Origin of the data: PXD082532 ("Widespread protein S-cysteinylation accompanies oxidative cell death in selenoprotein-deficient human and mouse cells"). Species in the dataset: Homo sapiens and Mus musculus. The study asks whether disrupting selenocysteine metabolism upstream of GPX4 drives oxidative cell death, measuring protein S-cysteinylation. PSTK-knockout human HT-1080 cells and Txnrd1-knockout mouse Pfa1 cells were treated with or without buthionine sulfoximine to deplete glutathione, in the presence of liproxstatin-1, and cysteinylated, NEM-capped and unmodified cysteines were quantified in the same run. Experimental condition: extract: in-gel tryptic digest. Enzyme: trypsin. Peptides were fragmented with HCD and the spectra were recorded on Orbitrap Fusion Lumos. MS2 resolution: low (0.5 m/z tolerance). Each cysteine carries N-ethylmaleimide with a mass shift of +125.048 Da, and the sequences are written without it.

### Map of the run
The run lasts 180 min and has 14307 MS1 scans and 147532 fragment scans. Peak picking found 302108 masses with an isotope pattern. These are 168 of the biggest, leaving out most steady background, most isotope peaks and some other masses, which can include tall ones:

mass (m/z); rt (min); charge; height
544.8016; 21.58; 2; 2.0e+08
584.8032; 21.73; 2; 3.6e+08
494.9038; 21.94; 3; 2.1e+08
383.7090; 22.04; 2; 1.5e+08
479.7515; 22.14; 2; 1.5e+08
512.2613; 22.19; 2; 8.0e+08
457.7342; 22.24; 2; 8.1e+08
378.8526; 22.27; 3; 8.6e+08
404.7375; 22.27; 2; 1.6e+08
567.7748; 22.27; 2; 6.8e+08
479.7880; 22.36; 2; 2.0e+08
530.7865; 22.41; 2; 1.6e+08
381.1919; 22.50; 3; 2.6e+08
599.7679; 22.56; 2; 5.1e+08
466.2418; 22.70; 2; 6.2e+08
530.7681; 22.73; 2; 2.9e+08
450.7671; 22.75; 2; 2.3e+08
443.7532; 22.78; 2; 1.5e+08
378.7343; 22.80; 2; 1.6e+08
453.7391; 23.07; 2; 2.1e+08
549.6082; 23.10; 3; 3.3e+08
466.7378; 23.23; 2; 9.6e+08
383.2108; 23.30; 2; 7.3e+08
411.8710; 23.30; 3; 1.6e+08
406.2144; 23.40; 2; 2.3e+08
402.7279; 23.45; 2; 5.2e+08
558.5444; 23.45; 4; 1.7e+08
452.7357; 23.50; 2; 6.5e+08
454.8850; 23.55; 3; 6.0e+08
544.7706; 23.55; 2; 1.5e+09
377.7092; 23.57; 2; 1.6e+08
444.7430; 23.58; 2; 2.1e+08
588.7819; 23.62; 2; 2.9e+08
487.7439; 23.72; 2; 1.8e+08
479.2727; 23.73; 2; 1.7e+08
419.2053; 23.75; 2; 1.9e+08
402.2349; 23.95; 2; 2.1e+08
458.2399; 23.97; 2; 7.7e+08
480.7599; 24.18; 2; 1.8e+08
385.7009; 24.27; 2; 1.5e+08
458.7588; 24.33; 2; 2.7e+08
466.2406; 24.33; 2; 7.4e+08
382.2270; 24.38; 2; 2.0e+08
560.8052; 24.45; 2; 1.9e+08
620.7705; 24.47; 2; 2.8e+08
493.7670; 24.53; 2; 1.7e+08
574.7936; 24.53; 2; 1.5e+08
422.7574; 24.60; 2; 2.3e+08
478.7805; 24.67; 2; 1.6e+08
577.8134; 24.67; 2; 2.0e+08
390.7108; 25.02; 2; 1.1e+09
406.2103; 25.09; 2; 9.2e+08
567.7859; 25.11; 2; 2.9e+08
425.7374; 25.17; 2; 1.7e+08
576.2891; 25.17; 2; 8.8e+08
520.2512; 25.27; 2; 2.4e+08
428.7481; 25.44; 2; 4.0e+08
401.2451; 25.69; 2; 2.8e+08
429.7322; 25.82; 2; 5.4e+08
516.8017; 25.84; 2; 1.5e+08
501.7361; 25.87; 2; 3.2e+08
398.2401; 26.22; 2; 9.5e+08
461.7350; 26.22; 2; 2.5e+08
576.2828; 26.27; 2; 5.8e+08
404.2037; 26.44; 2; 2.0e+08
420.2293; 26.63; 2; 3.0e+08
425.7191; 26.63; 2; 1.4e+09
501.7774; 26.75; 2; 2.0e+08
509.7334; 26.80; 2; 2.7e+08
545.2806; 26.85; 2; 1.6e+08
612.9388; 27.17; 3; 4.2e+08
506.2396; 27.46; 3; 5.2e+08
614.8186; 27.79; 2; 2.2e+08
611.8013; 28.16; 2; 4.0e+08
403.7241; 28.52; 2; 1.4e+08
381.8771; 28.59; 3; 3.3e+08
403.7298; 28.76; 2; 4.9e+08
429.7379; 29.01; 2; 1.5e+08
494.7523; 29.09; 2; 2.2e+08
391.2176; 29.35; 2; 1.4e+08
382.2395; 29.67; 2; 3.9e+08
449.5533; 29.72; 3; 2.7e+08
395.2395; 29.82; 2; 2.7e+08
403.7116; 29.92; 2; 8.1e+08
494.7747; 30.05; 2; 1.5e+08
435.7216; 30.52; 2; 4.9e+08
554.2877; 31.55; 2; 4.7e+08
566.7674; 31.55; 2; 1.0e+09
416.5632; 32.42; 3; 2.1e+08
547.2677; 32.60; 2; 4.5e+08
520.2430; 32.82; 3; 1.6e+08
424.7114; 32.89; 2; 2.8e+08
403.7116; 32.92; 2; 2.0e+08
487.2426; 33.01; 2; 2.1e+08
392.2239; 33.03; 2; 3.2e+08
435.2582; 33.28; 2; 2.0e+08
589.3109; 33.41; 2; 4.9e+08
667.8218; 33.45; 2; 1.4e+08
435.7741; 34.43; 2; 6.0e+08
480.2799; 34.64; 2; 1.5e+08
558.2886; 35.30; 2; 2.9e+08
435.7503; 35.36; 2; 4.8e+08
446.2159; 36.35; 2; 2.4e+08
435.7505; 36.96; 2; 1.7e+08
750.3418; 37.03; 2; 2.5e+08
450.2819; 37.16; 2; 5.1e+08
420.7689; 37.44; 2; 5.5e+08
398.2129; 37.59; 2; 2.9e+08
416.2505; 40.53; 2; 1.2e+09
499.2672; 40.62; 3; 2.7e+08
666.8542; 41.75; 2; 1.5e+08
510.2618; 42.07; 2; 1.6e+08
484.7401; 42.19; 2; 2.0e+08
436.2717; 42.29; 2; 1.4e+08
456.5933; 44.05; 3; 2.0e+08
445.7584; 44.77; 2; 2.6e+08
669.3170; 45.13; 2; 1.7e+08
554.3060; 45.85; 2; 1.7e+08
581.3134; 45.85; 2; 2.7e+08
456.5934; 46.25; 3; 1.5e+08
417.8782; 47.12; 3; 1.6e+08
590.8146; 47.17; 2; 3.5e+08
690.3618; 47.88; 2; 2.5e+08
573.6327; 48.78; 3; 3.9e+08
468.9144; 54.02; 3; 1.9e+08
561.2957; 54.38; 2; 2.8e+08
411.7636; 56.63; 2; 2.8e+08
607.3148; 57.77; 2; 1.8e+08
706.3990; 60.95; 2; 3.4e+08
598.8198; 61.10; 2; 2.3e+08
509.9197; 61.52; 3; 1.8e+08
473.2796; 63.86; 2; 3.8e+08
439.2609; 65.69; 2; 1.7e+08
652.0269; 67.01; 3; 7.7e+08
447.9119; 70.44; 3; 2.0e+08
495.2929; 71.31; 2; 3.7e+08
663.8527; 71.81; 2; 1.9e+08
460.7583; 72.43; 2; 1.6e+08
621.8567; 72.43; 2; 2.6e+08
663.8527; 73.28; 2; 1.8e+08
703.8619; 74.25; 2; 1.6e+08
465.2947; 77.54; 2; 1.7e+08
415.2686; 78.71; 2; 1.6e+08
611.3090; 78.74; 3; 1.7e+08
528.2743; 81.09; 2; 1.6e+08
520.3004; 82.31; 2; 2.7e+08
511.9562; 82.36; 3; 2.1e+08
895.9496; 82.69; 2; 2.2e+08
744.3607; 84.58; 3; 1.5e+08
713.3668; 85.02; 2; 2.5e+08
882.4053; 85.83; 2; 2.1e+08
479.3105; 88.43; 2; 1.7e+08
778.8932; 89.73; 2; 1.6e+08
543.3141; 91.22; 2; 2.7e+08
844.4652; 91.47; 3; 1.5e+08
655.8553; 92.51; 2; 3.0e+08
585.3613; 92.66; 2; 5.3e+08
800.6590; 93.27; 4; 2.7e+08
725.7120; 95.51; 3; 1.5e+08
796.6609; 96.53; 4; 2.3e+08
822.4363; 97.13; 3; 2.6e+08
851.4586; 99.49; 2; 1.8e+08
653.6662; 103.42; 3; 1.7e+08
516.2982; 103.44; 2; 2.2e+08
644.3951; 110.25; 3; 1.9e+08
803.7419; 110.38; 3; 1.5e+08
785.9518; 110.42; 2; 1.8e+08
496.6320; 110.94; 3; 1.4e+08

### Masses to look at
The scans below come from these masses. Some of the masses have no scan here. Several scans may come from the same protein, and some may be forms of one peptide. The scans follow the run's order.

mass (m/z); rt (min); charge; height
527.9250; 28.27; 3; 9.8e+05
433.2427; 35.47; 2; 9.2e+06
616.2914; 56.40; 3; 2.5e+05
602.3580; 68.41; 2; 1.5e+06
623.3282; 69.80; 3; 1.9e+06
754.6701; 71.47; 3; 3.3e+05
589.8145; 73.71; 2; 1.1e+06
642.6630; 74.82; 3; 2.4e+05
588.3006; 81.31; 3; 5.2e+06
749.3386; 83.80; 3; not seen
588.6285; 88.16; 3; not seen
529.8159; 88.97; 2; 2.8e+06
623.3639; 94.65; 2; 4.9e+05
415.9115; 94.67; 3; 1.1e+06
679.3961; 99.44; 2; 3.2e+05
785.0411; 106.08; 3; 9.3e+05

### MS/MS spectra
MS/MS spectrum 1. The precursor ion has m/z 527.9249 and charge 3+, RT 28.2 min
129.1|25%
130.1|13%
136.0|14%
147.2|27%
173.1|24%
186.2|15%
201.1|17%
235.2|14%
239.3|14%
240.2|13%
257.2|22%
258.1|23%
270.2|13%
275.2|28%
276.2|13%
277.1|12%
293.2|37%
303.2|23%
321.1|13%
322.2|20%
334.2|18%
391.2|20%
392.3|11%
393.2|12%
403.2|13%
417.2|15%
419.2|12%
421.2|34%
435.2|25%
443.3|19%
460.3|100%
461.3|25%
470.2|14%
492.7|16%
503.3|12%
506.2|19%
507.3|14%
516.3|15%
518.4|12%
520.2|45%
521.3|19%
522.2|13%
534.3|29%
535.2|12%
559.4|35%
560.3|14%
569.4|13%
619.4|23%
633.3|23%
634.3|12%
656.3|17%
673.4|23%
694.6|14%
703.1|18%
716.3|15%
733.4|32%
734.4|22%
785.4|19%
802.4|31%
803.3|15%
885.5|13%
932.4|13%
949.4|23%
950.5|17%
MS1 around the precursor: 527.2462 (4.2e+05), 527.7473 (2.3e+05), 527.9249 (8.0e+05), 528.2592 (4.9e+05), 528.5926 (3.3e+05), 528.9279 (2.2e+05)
Possible identities:
#1 ISSM(ox)VVM(ox)ENVGQQK (99%)
Fragment annotation:
460.3 → y4
559.4 → y5
802.4 → y7
534.3 → b5
275.2 → y2
147.2 → y1
461.3 → y4 13C
129.1 → y1-H2O
435.2 → b4
173.1 → a2
633.3 → b6
949.4 → y8
258.1 → y2-NH3
673.4 → y6
257.2 → y2-H2O
443.3 → y4-NH3
785.4 → y7-NH3
201.1 → b2
656.3 → y6-NH3
950.5 → y8 13C
417.2 → b4-H2O
803.3 → y7 13C
560.3 → y5 13C
270.2 → b3-H2O
403.2 → y3
634.3 → b6 13C
535.2 → b5 13C

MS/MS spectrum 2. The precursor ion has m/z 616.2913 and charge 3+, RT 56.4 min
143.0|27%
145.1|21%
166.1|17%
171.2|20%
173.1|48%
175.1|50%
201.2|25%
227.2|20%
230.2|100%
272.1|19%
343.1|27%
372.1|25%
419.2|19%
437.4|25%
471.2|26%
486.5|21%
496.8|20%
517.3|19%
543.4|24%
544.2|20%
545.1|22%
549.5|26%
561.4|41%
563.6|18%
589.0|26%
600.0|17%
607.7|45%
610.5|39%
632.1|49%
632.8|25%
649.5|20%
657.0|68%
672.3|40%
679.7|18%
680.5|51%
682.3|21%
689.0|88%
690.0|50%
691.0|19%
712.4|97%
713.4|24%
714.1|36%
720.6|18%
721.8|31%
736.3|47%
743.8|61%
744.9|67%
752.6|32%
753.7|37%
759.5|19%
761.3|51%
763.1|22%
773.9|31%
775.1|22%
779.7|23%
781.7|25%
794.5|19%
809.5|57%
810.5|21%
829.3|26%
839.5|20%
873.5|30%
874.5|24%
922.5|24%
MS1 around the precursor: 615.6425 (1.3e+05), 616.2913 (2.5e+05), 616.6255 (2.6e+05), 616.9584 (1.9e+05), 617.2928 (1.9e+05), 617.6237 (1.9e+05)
Possible identities:
#1 DGGLQNM(ox)ELHGM(ox)IMLR (85%)
#2 DGGLQNM(ox)ELHGMIM(ox)LR (15%)
Fragment annotation (top candidate):
230.2 → b3
689.0 → y11^2+
809.5 → y13^2+
175.1 → y1
632.1 → y10^2+
173.1 → b2
736.3 → y6
610.5 → p-H2O^3+
752.6 → y12^2+
873.5 → y7
343.1 → b4
471.2 → b5
437.4 → y7^2+
419.2 → y3

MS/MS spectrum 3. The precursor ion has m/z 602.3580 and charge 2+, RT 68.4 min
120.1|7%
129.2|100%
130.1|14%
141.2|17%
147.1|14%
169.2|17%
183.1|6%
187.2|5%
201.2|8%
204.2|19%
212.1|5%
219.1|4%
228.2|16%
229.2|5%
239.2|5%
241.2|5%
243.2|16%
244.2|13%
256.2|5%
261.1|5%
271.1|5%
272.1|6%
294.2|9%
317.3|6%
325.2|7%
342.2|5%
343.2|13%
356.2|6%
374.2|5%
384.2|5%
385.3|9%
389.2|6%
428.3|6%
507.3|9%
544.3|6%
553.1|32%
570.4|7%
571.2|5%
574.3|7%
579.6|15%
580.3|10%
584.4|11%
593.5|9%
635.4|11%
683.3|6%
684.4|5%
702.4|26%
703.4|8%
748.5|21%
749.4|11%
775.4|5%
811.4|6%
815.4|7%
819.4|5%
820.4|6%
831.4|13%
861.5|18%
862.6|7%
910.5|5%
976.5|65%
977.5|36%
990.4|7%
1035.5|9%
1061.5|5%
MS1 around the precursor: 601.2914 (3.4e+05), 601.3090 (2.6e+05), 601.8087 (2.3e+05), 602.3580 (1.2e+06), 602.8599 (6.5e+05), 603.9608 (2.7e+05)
Possible identities:
#1 VKDILQNVFK (99%)
Fragment annotation:
129.2 → y1-H2O
976.5 → y8
977.5 → y8 13C
553.1 → y9^2+
748.5 → y6
861.5 → y7
228.2 → b2
147.1 → y1
343.2 → b3
635.4 → y5
749.4 → y6 13C
507.3 → y4
593.5 → p-H2O^2+
294.2 → y2
120.1 → imm. F
325.2 → b3-H2O
862.6 → y7 13C
811.4 → b7
428.3 → a4
910.5 → b8

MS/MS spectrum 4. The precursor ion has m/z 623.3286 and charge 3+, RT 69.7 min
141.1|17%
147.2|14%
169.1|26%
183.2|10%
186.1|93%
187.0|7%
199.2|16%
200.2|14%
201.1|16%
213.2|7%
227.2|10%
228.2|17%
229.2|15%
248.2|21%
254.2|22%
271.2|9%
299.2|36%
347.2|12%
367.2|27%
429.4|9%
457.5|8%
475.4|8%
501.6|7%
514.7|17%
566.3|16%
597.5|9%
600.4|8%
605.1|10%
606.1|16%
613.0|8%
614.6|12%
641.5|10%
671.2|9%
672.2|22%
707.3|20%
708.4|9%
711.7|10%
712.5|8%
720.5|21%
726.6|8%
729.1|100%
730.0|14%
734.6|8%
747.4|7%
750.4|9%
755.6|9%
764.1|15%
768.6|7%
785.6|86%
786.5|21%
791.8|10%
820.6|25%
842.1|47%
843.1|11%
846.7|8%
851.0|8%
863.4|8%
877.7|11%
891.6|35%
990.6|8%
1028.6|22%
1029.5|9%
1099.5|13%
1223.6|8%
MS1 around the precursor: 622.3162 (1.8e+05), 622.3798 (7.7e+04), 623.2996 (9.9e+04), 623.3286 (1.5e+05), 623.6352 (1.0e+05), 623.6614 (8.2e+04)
Possible identities:
#1 ANLLNNEAHAITMQVTK (99%)
Fragment annotation:
729.1 → y13^2+
186.1 → b2
785.6 → y14^2+
842.1 → y15^2+
299.2 → b3
891.6 → y8
367.2 → y10^3+
169.1 → b2-NH3
820.6 → y7
1028.6 → y9
672.2 → y12^2+
248.2 → y2
707.3 → y6
514.7 → y9^2+
147.2 → y1
1099.5 → y10
347.2 → y3
1029.5 → y9 13C
708.4 → y6 13C
271.2 → a3
475.4 → y4

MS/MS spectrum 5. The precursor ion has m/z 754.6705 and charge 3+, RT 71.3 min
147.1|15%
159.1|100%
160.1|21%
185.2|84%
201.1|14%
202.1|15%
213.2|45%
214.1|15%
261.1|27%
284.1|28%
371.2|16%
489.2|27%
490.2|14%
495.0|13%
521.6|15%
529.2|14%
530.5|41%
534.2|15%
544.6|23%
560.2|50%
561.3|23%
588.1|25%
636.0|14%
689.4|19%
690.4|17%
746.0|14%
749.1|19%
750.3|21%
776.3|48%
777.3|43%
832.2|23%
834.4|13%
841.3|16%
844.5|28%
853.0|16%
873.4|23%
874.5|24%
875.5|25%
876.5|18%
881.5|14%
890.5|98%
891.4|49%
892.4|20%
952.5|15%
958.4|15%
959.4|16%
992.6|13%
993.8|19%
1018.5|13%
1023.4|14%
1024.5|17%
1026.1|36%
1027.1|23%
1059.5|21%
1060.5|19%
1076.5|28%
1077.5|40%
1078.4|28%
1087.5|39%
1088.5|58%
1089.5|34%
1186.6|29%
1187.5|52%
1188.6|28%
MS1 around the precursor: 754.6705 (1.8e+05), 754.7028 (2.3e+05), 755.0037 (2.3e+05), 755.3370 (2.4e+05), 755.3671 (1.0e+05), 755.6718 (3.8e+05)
Possible identities:
#1 VLM(ox)AQHFDEVWNSEACNK (99%)
Fragment annotation:
159.1 → imm. W
890.5 → y7
185.2 → a2
560.2 → y4
891.4 → y7 13C
776.3 → y6
213.2 → b2
1087.5 → b9
1186.6 → b10
1076.5 → y8
261.1 → y2
489.2 → y3
561.3 → y4 13C
873.4 → y7-NH3
1059.5 → y8-NH3
689.4 → y5
958.4 → b8
147.1 → y1
992.6 → b16-H2O^2+

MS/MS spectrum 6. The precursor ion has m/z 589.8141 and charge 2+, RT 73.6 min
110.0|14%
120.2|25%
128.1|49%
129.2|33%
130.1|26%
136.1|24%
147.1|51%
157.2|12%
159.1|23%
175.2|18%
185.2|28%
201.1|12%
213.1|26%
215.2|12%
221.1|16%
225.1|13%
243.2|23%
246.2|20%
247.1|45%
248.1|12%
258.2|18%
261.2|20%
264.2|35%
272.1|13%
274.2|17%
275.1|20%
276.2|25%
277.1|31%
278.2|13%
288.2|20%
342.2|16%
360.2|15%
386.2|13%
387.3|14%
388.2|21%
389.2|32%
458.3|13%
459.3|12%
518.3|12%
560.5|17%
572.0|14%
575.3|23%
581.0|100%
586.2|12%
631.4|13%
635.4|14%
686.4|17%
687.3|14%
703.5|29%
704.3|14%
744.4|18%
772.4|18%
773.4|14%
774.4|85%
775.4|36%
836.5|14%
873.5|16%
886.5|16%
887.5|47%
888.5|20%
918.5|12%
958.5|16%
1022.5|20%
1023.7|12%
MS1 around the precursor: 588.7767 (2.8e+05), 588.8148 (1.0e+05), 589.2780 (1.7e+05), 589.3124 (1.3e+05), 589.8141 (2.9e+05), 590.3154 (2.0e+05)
Possible identities:
#1 QYLAQWLEK (99%)
Fragment annotation:
581.0 → p-H2O^2+
774.4 → y6
147.1 → y1
887.5 → y7
775.4 → y6 13C
264.2 → a2
389.2 → y3
703.5 → y5
276.2 → y2
136.1 → imm. Y
575.3 → y4
159.1 → imm. W
388.2 → b3-NH3
275.1 → b2-NH3
288.2 → y4^2+
888.5 → y7 13C
258.2 → y2-H2O
772.4 → b6-H2O
274.2 → b2-H2O
686.4 → y5-NH3
886.5 → b7-NH3
387.3 → b3-H2O
704.3 → y5 13C
458.3 → b4-H2O
586.2 → b5-H2O

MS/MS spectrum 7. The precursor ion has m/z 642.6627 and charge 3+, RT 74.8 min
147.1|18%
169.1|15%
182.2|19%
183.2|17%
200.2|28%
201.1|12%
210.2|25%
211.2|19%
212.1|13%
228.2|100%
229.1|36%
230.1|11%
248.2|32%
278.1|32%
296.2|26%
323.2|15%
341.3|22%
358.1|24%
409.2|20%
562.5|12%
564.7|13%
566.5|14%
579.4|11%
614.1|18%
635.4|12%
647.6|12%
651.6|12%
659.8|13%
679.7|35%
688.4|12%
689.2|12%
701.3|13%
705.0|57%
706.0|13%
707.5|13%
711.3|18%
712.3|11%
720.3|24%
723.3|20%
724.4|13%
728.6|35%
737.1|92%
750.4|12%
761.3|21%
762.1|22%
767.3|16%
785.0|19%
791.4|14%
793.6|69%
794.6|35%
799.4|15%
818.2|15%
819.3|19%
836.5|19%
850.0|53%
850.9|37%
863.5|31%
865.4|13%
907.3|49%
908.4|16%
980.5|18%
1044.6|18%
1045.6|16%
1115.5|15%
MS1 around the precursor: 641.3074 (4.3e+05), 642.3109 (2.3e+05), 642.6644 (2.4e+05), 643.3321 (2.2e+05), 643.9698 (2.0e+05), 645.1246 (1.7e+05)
Possible identities:
#1 (ac)-ANLLNNEAHAITM(ox)QVTK (75%)
#2 something unlisted (25%)
Fragment annotation:
228.2 → b2
737.1 → y13^2+
793.6 → y14^2+
850.0 → y15^2+
907.3 → y16^2+
679.7 → y12^2+
248.2 → y2
200.2 → a2
210.2 → b2-H2O
341.3 → b3
723.3 → y6
836.5 → y7
147.1 → y1
1044.6 → y9
323.2 → b3-H2O
1115.5 → y10

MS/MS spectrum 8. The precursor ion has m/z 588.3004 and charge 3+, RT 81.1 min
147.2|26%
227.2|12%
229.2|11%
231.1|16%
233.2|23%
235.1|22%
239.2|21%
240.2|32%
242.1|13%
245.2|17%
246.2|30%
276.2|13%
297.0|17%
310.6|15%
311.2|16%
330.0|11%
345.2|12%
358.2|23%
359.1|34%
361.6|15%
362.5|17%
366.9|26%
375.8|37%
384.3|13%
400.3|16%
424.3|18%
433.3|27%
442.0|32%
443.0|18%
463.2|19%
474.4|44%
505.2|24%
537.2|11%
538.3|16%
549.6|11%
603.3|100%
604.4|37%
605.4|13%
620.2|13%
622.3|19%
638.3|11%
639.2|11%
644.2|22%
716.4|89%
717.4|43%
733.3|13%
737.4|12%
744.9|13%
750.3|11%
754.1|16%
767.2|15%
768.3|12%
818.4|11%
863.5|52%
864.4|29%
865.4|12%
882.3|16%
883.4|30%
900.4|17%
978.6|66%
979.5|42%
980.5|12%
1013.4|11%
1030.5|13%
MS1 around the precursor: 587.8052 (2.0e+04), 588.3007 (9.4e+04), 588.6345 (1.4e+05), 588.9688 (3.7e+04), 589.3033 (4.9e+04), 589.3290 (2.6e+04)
Possible identities:
#1 QKPSNTEDFIEDIVK (99%)
Fragment annotation:
603.3 → y5
716.4 → y6
978.6 → y8
863.5 → y7
474.4 → y4
717.4 → y6 13C
979.5 → y8 13C
604.4 → y5 13C
359.1 → y3 or y6^2+
442.0 → b8-H2O^2+
246.2 → y2
864.4 → y7 13C
147.2 → y1
900.4 → b8
754.1 → y13^2+
538.3 → b5-NH3
384.3 → b7-H2O^2+
818.4 → y14^2+
229.2 → a2 or y2-NH3

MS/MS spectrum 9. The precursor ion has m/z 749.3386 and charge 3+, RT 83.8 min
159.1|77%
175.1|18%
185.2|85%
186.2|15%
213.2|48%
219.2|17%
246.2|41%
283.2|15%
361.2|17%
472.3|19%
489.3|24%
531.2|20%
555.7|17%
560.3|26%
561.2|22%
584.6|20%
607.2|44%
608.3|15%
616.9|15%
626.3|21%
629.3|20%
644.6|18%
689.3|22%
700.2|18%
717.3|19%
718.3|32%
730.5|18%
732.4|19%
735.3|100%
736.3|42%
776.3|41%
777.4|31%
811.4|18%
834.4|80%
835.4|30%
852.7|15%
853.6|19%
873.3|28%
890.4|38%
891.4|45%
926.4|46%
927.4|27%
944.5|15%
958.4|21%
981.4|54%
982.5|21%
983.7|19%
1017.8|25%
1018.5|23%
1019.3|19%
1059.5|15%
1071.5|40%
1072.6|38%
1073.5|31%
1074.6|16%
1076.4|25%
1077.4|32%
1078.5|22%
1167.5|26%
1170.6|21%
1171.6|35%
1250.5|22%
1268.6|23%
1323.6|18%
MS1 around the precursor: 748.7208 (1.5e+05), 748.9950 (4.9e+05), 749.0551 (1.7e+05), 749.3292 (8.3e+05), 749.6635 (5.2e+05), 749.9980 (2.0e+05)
Against scan 5, the neutral mass is about 16.00 Da lighter. Shared peaks include that scan's b2, y3, y4, y5, y6, y7 and y8. Shifted by that mass: scan 5's b9 to 1071.5, b10 to 1170.6.
Possible identities:
#1 VLMAQHFDEVWNSEACNK (99%)
Fragment annotation:
185.2 → a2
159.1 → imm. W
213.2 → b2
776.3 → y6
1071.5 → b9
890.4 → y7
560.3 → y4
1076.4 → y8
1017.8 → y16^2+
489.3 → y3
689.3 → y5
1170.6 → b10
852.7 → y13^2+

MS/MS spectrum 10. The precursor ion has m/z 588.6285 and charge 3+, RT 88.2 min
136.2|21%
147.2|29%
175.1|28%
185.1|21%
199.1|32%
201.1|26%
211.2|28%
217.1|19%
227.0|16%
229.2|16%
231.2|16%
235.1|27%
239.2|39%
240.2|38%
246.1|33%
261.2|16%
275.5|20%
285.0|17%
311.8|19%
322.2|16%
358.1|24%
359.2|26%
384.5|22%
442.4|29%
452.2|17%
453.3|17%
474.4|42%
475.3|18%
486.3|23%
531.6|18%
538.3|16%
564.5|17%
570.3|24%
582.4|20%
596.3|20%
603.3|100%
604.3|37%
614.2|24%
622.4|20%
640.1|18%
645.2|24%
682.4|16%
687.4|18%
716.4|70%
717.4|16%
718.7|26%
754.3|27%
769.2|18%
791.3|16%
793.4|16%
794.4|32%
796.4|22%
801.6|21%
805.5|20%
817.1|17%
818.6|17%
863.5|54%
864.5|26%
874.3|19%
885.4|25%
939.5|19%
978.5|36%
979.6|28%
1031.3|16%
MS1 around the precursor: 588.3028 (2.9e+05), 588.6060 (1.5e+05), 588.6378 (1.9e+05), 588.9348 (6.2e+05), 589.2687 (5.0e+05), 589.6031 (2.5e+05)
Relative to scan 8, the neutral mass is about 0.98 Da heavier. Shared peaks include scan 8's y2, y4, y5, y6, y7, y8, y13^2+ and y14^2+.
Possible identities:
#1 QKPSN(deam)TEDFIEDIVK (98%)
Fragment annotation:
603.3 → y5
716.4 → y6
863.5 → y7
474.4 → y4
239.2 → b2-H2O
604.3 → y5 13C
978.5 → y8
246.1 → y2
147.2 → y1
979.6 → y8 13C
754.3 → y13^2+
864.5 → y7 13C
359.2 → y3
475.3 → y4 13C
818.6 → y14^2+
717.4 → y6 13C

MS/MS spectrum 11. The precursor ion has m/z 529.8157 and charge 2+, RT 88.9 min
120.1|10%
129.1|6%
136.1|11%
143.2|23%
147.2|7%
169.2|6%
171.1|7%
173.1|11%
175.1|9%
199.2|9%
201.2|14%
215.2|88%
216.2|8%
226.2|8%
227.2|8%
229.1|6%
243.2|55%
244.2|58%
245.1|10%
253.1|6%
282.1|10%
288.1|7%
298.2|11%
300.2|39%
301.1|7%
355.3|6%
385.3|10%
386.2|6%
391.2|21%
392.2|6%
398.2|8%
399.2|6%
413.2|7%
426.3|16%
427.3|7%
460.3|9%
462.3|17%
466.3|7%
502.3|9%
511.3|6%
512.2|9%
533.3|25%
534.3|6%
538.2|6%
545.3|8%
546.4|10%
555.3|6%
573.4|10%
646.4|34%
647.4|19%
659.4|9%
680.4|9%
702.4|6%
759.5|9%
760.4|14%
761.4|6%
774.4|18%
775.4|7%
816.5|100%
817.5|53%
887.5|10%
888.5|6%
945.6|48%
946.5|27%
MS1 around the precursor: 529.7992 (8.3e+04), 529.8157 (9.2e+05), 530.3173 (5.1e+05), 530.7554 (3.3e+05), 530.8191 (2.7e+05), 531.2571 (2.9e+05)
Possible identities:
#1 IEGLLAAFPK (99%)
Fragment annotation:
816.5 → y8
215.2 → a2
244.2 → y2
243.2 → b2
817.5 → y8 13C
945.6 → y9
300.2 → b3
646.4 → y6
946.5 → y9 13C
533.3 → y5
391.2 → y3
647.4 → y6 13C
462.3 → y4
120.1 → imm. F
385.3 → a4
282.1 → b3-H2O
759.5 → y7
147.2 → y1
413.2 → b4
129.1 → y1-H2O
392.2 → y3 13C
534.3 → y5 13C

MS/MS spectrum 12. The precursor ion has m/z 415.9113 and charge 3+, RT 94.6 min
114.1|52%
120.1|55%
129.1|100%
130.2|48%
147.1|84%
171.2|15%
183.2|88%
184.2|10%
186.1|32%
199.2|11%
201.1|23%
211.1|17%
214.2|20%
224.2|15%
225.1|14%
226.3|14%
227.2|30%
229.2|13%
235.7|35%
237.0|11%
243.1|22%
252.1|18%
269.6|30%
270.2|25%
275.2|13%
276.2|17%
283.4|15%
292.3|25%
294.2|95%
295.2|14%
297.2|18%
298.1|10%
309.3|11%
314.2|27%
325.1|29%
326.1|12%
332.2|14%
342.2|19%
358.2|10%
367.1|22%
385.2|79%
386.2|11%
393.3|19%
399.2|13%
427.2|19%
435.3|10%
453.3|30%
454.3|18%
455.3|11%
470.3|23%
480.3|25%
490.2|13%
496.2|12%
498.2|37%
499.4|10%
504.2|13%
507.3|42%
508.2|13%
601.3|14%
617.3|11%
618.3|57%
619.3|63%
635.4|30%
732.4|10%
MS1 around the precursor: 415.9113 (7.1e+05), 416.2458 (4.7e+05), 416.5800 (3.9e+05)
Relative to scan 3, the neutral mass is about 42.01 Da heavier. Recurring here: that scan's y1, y2, y4 and y5. Moved by the same mass: scan 3's b2 to 270.2, b3 to 385.2.
Possible identities:
#1 (ac)-VKDILQNVFK (85%)
#2 something unlisted (15%)
Fragment annotation:
129.1 → y1-H2O
294.2 → y2
147.1 → y1
385.2 → b3
120.1 → imm. F
114.1 → a1
507.3 → y4
498.2 → b4
635.4 → y5
270.2 → b2
470.3 → a4
427.2 → b7^2+
393.3 → y3
252.1 → b2-H2O
276.2 → y2-H2O
508.2 → y4 13C
386.2 → b3 13C
499.4 → b4 13C

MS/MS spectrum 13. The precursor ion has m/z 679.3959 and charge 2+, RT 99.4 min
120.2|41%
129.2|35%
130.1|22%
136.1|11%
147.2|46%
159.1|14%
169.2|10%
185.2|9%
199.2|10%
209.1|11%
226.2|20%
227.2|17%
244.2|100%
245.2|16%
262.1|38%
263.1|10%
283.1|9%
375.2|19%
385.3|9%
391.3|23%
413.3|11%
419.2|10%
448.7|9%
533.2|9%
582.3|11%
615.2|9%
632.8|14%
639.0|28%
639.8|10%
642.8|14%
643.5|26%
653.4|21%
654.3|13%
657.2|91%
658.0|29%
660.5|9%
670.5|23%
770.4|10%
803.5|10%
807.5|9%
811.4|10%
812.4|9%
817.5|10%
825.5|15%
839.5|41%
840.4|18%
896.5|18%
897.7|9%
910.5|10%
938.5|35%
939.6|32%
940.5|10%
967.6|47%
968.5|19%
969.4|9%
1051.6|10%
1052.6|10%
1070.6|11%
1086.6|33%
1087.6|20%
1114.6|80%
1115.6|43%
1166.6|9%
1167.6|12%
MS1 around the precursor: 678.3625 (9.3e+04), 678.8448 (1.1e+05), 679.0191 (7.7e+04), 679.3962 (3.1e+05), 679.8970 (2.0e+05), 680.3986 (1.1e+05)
Possible identities:
#1 (ac)-TRIEGLLAAFPK (25%)
#2 something unlisted (75%)
Fragment annotation:
244.2 → y2
1114.6 → b10
967.6 → b9
147.2 → y1
1115.6 → b10 13C
120.2 → imm. F
129.2 → y1-H2O
391.3 → y3
670.5 → p-H2O^2+
226.2 → y2-H2O
968.5 → b9 13C
896.5 → b8
825.5 → b7
582.3 → b5-NH3
413.3 → b3
533.2 → y5
807.5 → b7-H2O
385.3 → a3
283.1 → b2-NH3
897.7 → b8 13C

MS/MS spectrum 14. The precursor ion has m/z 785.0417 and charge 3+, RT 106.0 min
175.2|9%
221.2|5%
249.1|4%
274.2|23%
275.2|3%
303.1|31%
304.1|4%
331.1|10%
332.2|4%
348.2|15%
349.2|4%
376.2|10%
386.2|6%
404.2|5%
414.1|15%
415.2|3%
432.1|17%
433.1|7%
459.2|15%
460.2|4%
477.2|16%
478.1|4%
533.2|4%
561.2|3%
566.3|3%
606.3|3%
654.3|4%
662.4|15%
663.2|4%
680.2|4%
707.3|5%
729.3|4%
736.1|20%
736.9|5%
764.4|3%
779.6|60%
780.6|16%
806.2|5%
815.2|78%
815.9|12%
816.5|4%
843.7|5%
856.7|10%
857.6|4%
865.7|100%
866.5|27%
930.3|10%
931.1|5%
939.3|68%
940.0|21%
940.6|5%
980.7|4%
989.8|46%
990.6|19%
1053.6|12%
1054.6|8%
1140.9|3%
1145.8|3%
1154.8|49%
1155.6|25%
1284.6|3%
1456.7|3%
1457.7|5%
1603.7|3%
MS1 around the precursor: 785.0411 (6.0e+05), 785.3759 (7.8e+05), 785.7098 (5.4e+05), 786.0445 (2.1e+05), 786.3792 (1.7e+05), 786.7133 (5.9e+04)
Possible identities:
#1 CFTFTASFNRPNLYYEVR (99%)
Fragment annotation:
865.7 → y14^2+
815.2 → y13^2+
939.3 → y15^2+
779.6 → y12^2+
989.8 → y16^2+
274.2 → y2
736.1 → y11^2+
477.2 → b3
459.2 → b3-H2O
348.2 → a2
662.4 → y10^2+
1053.6 → y8
376.2 → b2
856.7 → y14-H2O^2+
930.3 → y15-H2O^2+
175.2 → y1
1054.6 → y8 13C
386.2 → y3-NH3
404.2 → y9^3+
707.3 → b5-H2O
980.7 → y16-H2O^2+
729.3 → y5
478.1 → b3 13C
460.2 → b3-H2O 13C
606.3 → b4-H2O
566.3 → y4

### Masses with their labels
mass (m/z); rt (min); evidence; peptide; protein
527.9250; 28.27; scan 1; ISSM(ox)VVM(ox)ENVGQQK; RECQL
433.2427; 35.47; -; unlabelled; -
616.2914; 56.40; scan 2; DGGLQNM(ox)ELHGM(ox)IMLR (site uncertain); ARCN1
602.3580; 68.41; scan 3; VKDILQNVFK; RECQL
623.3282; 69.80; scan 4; ANLLNNEAHAITMQVTK; RECQL
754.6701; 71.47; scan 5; VLM(ox)AQHFDEVWNSEACNK; RECQL
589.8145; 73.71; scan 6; QYLAQWLEK; STAT1
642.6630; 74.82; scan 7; (ac)-ANLLNNEAHAITM(ox)QVTK (uncertain); RECQL, if the peptide is right
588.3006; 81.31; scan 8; QKPSNTEDFIEDIVK; RECQL
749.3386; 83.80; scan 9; VLMAQHFDEVWNSEACNK; RECQL
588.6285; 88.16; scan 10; QKPSN(deam)TEDFIEDIVK; RECQL
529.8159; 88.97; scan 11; IEGLLAAFPK; ARCN1
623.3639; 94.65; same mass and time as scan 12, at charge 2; (ac)-VKDILQNVFK; RECQL
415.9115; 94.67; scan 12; (ac)-VKDILQNVFK; RECQL
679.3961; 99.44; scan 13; (ac)-TRIEGLLAAFPK (only a guess); ARCN1, if the peptide is right
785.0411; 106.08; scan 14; CFTFTASFNRPNLYYEVR; RECQL

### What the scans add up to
- Scans 1, 3, 4, 5, 8, 9, 10, 12 and 14: 6 peptides of ATP-dependent DNA helicase Q1 (RECQL, P46063, Homo sapiens). These scans cover residues 79-88, 274-306, 426-439, 456-473 and 576-592 of its 649 residues. Scan 7 may belong here too.
- Scans 2 and 11: 2 peptides of Coatomer subunit delta (ARCN1, P48444, Homo sapiens). These scans cover residues 29-38 and 289-304 of its 511 residues. Scan 13 may belong here too.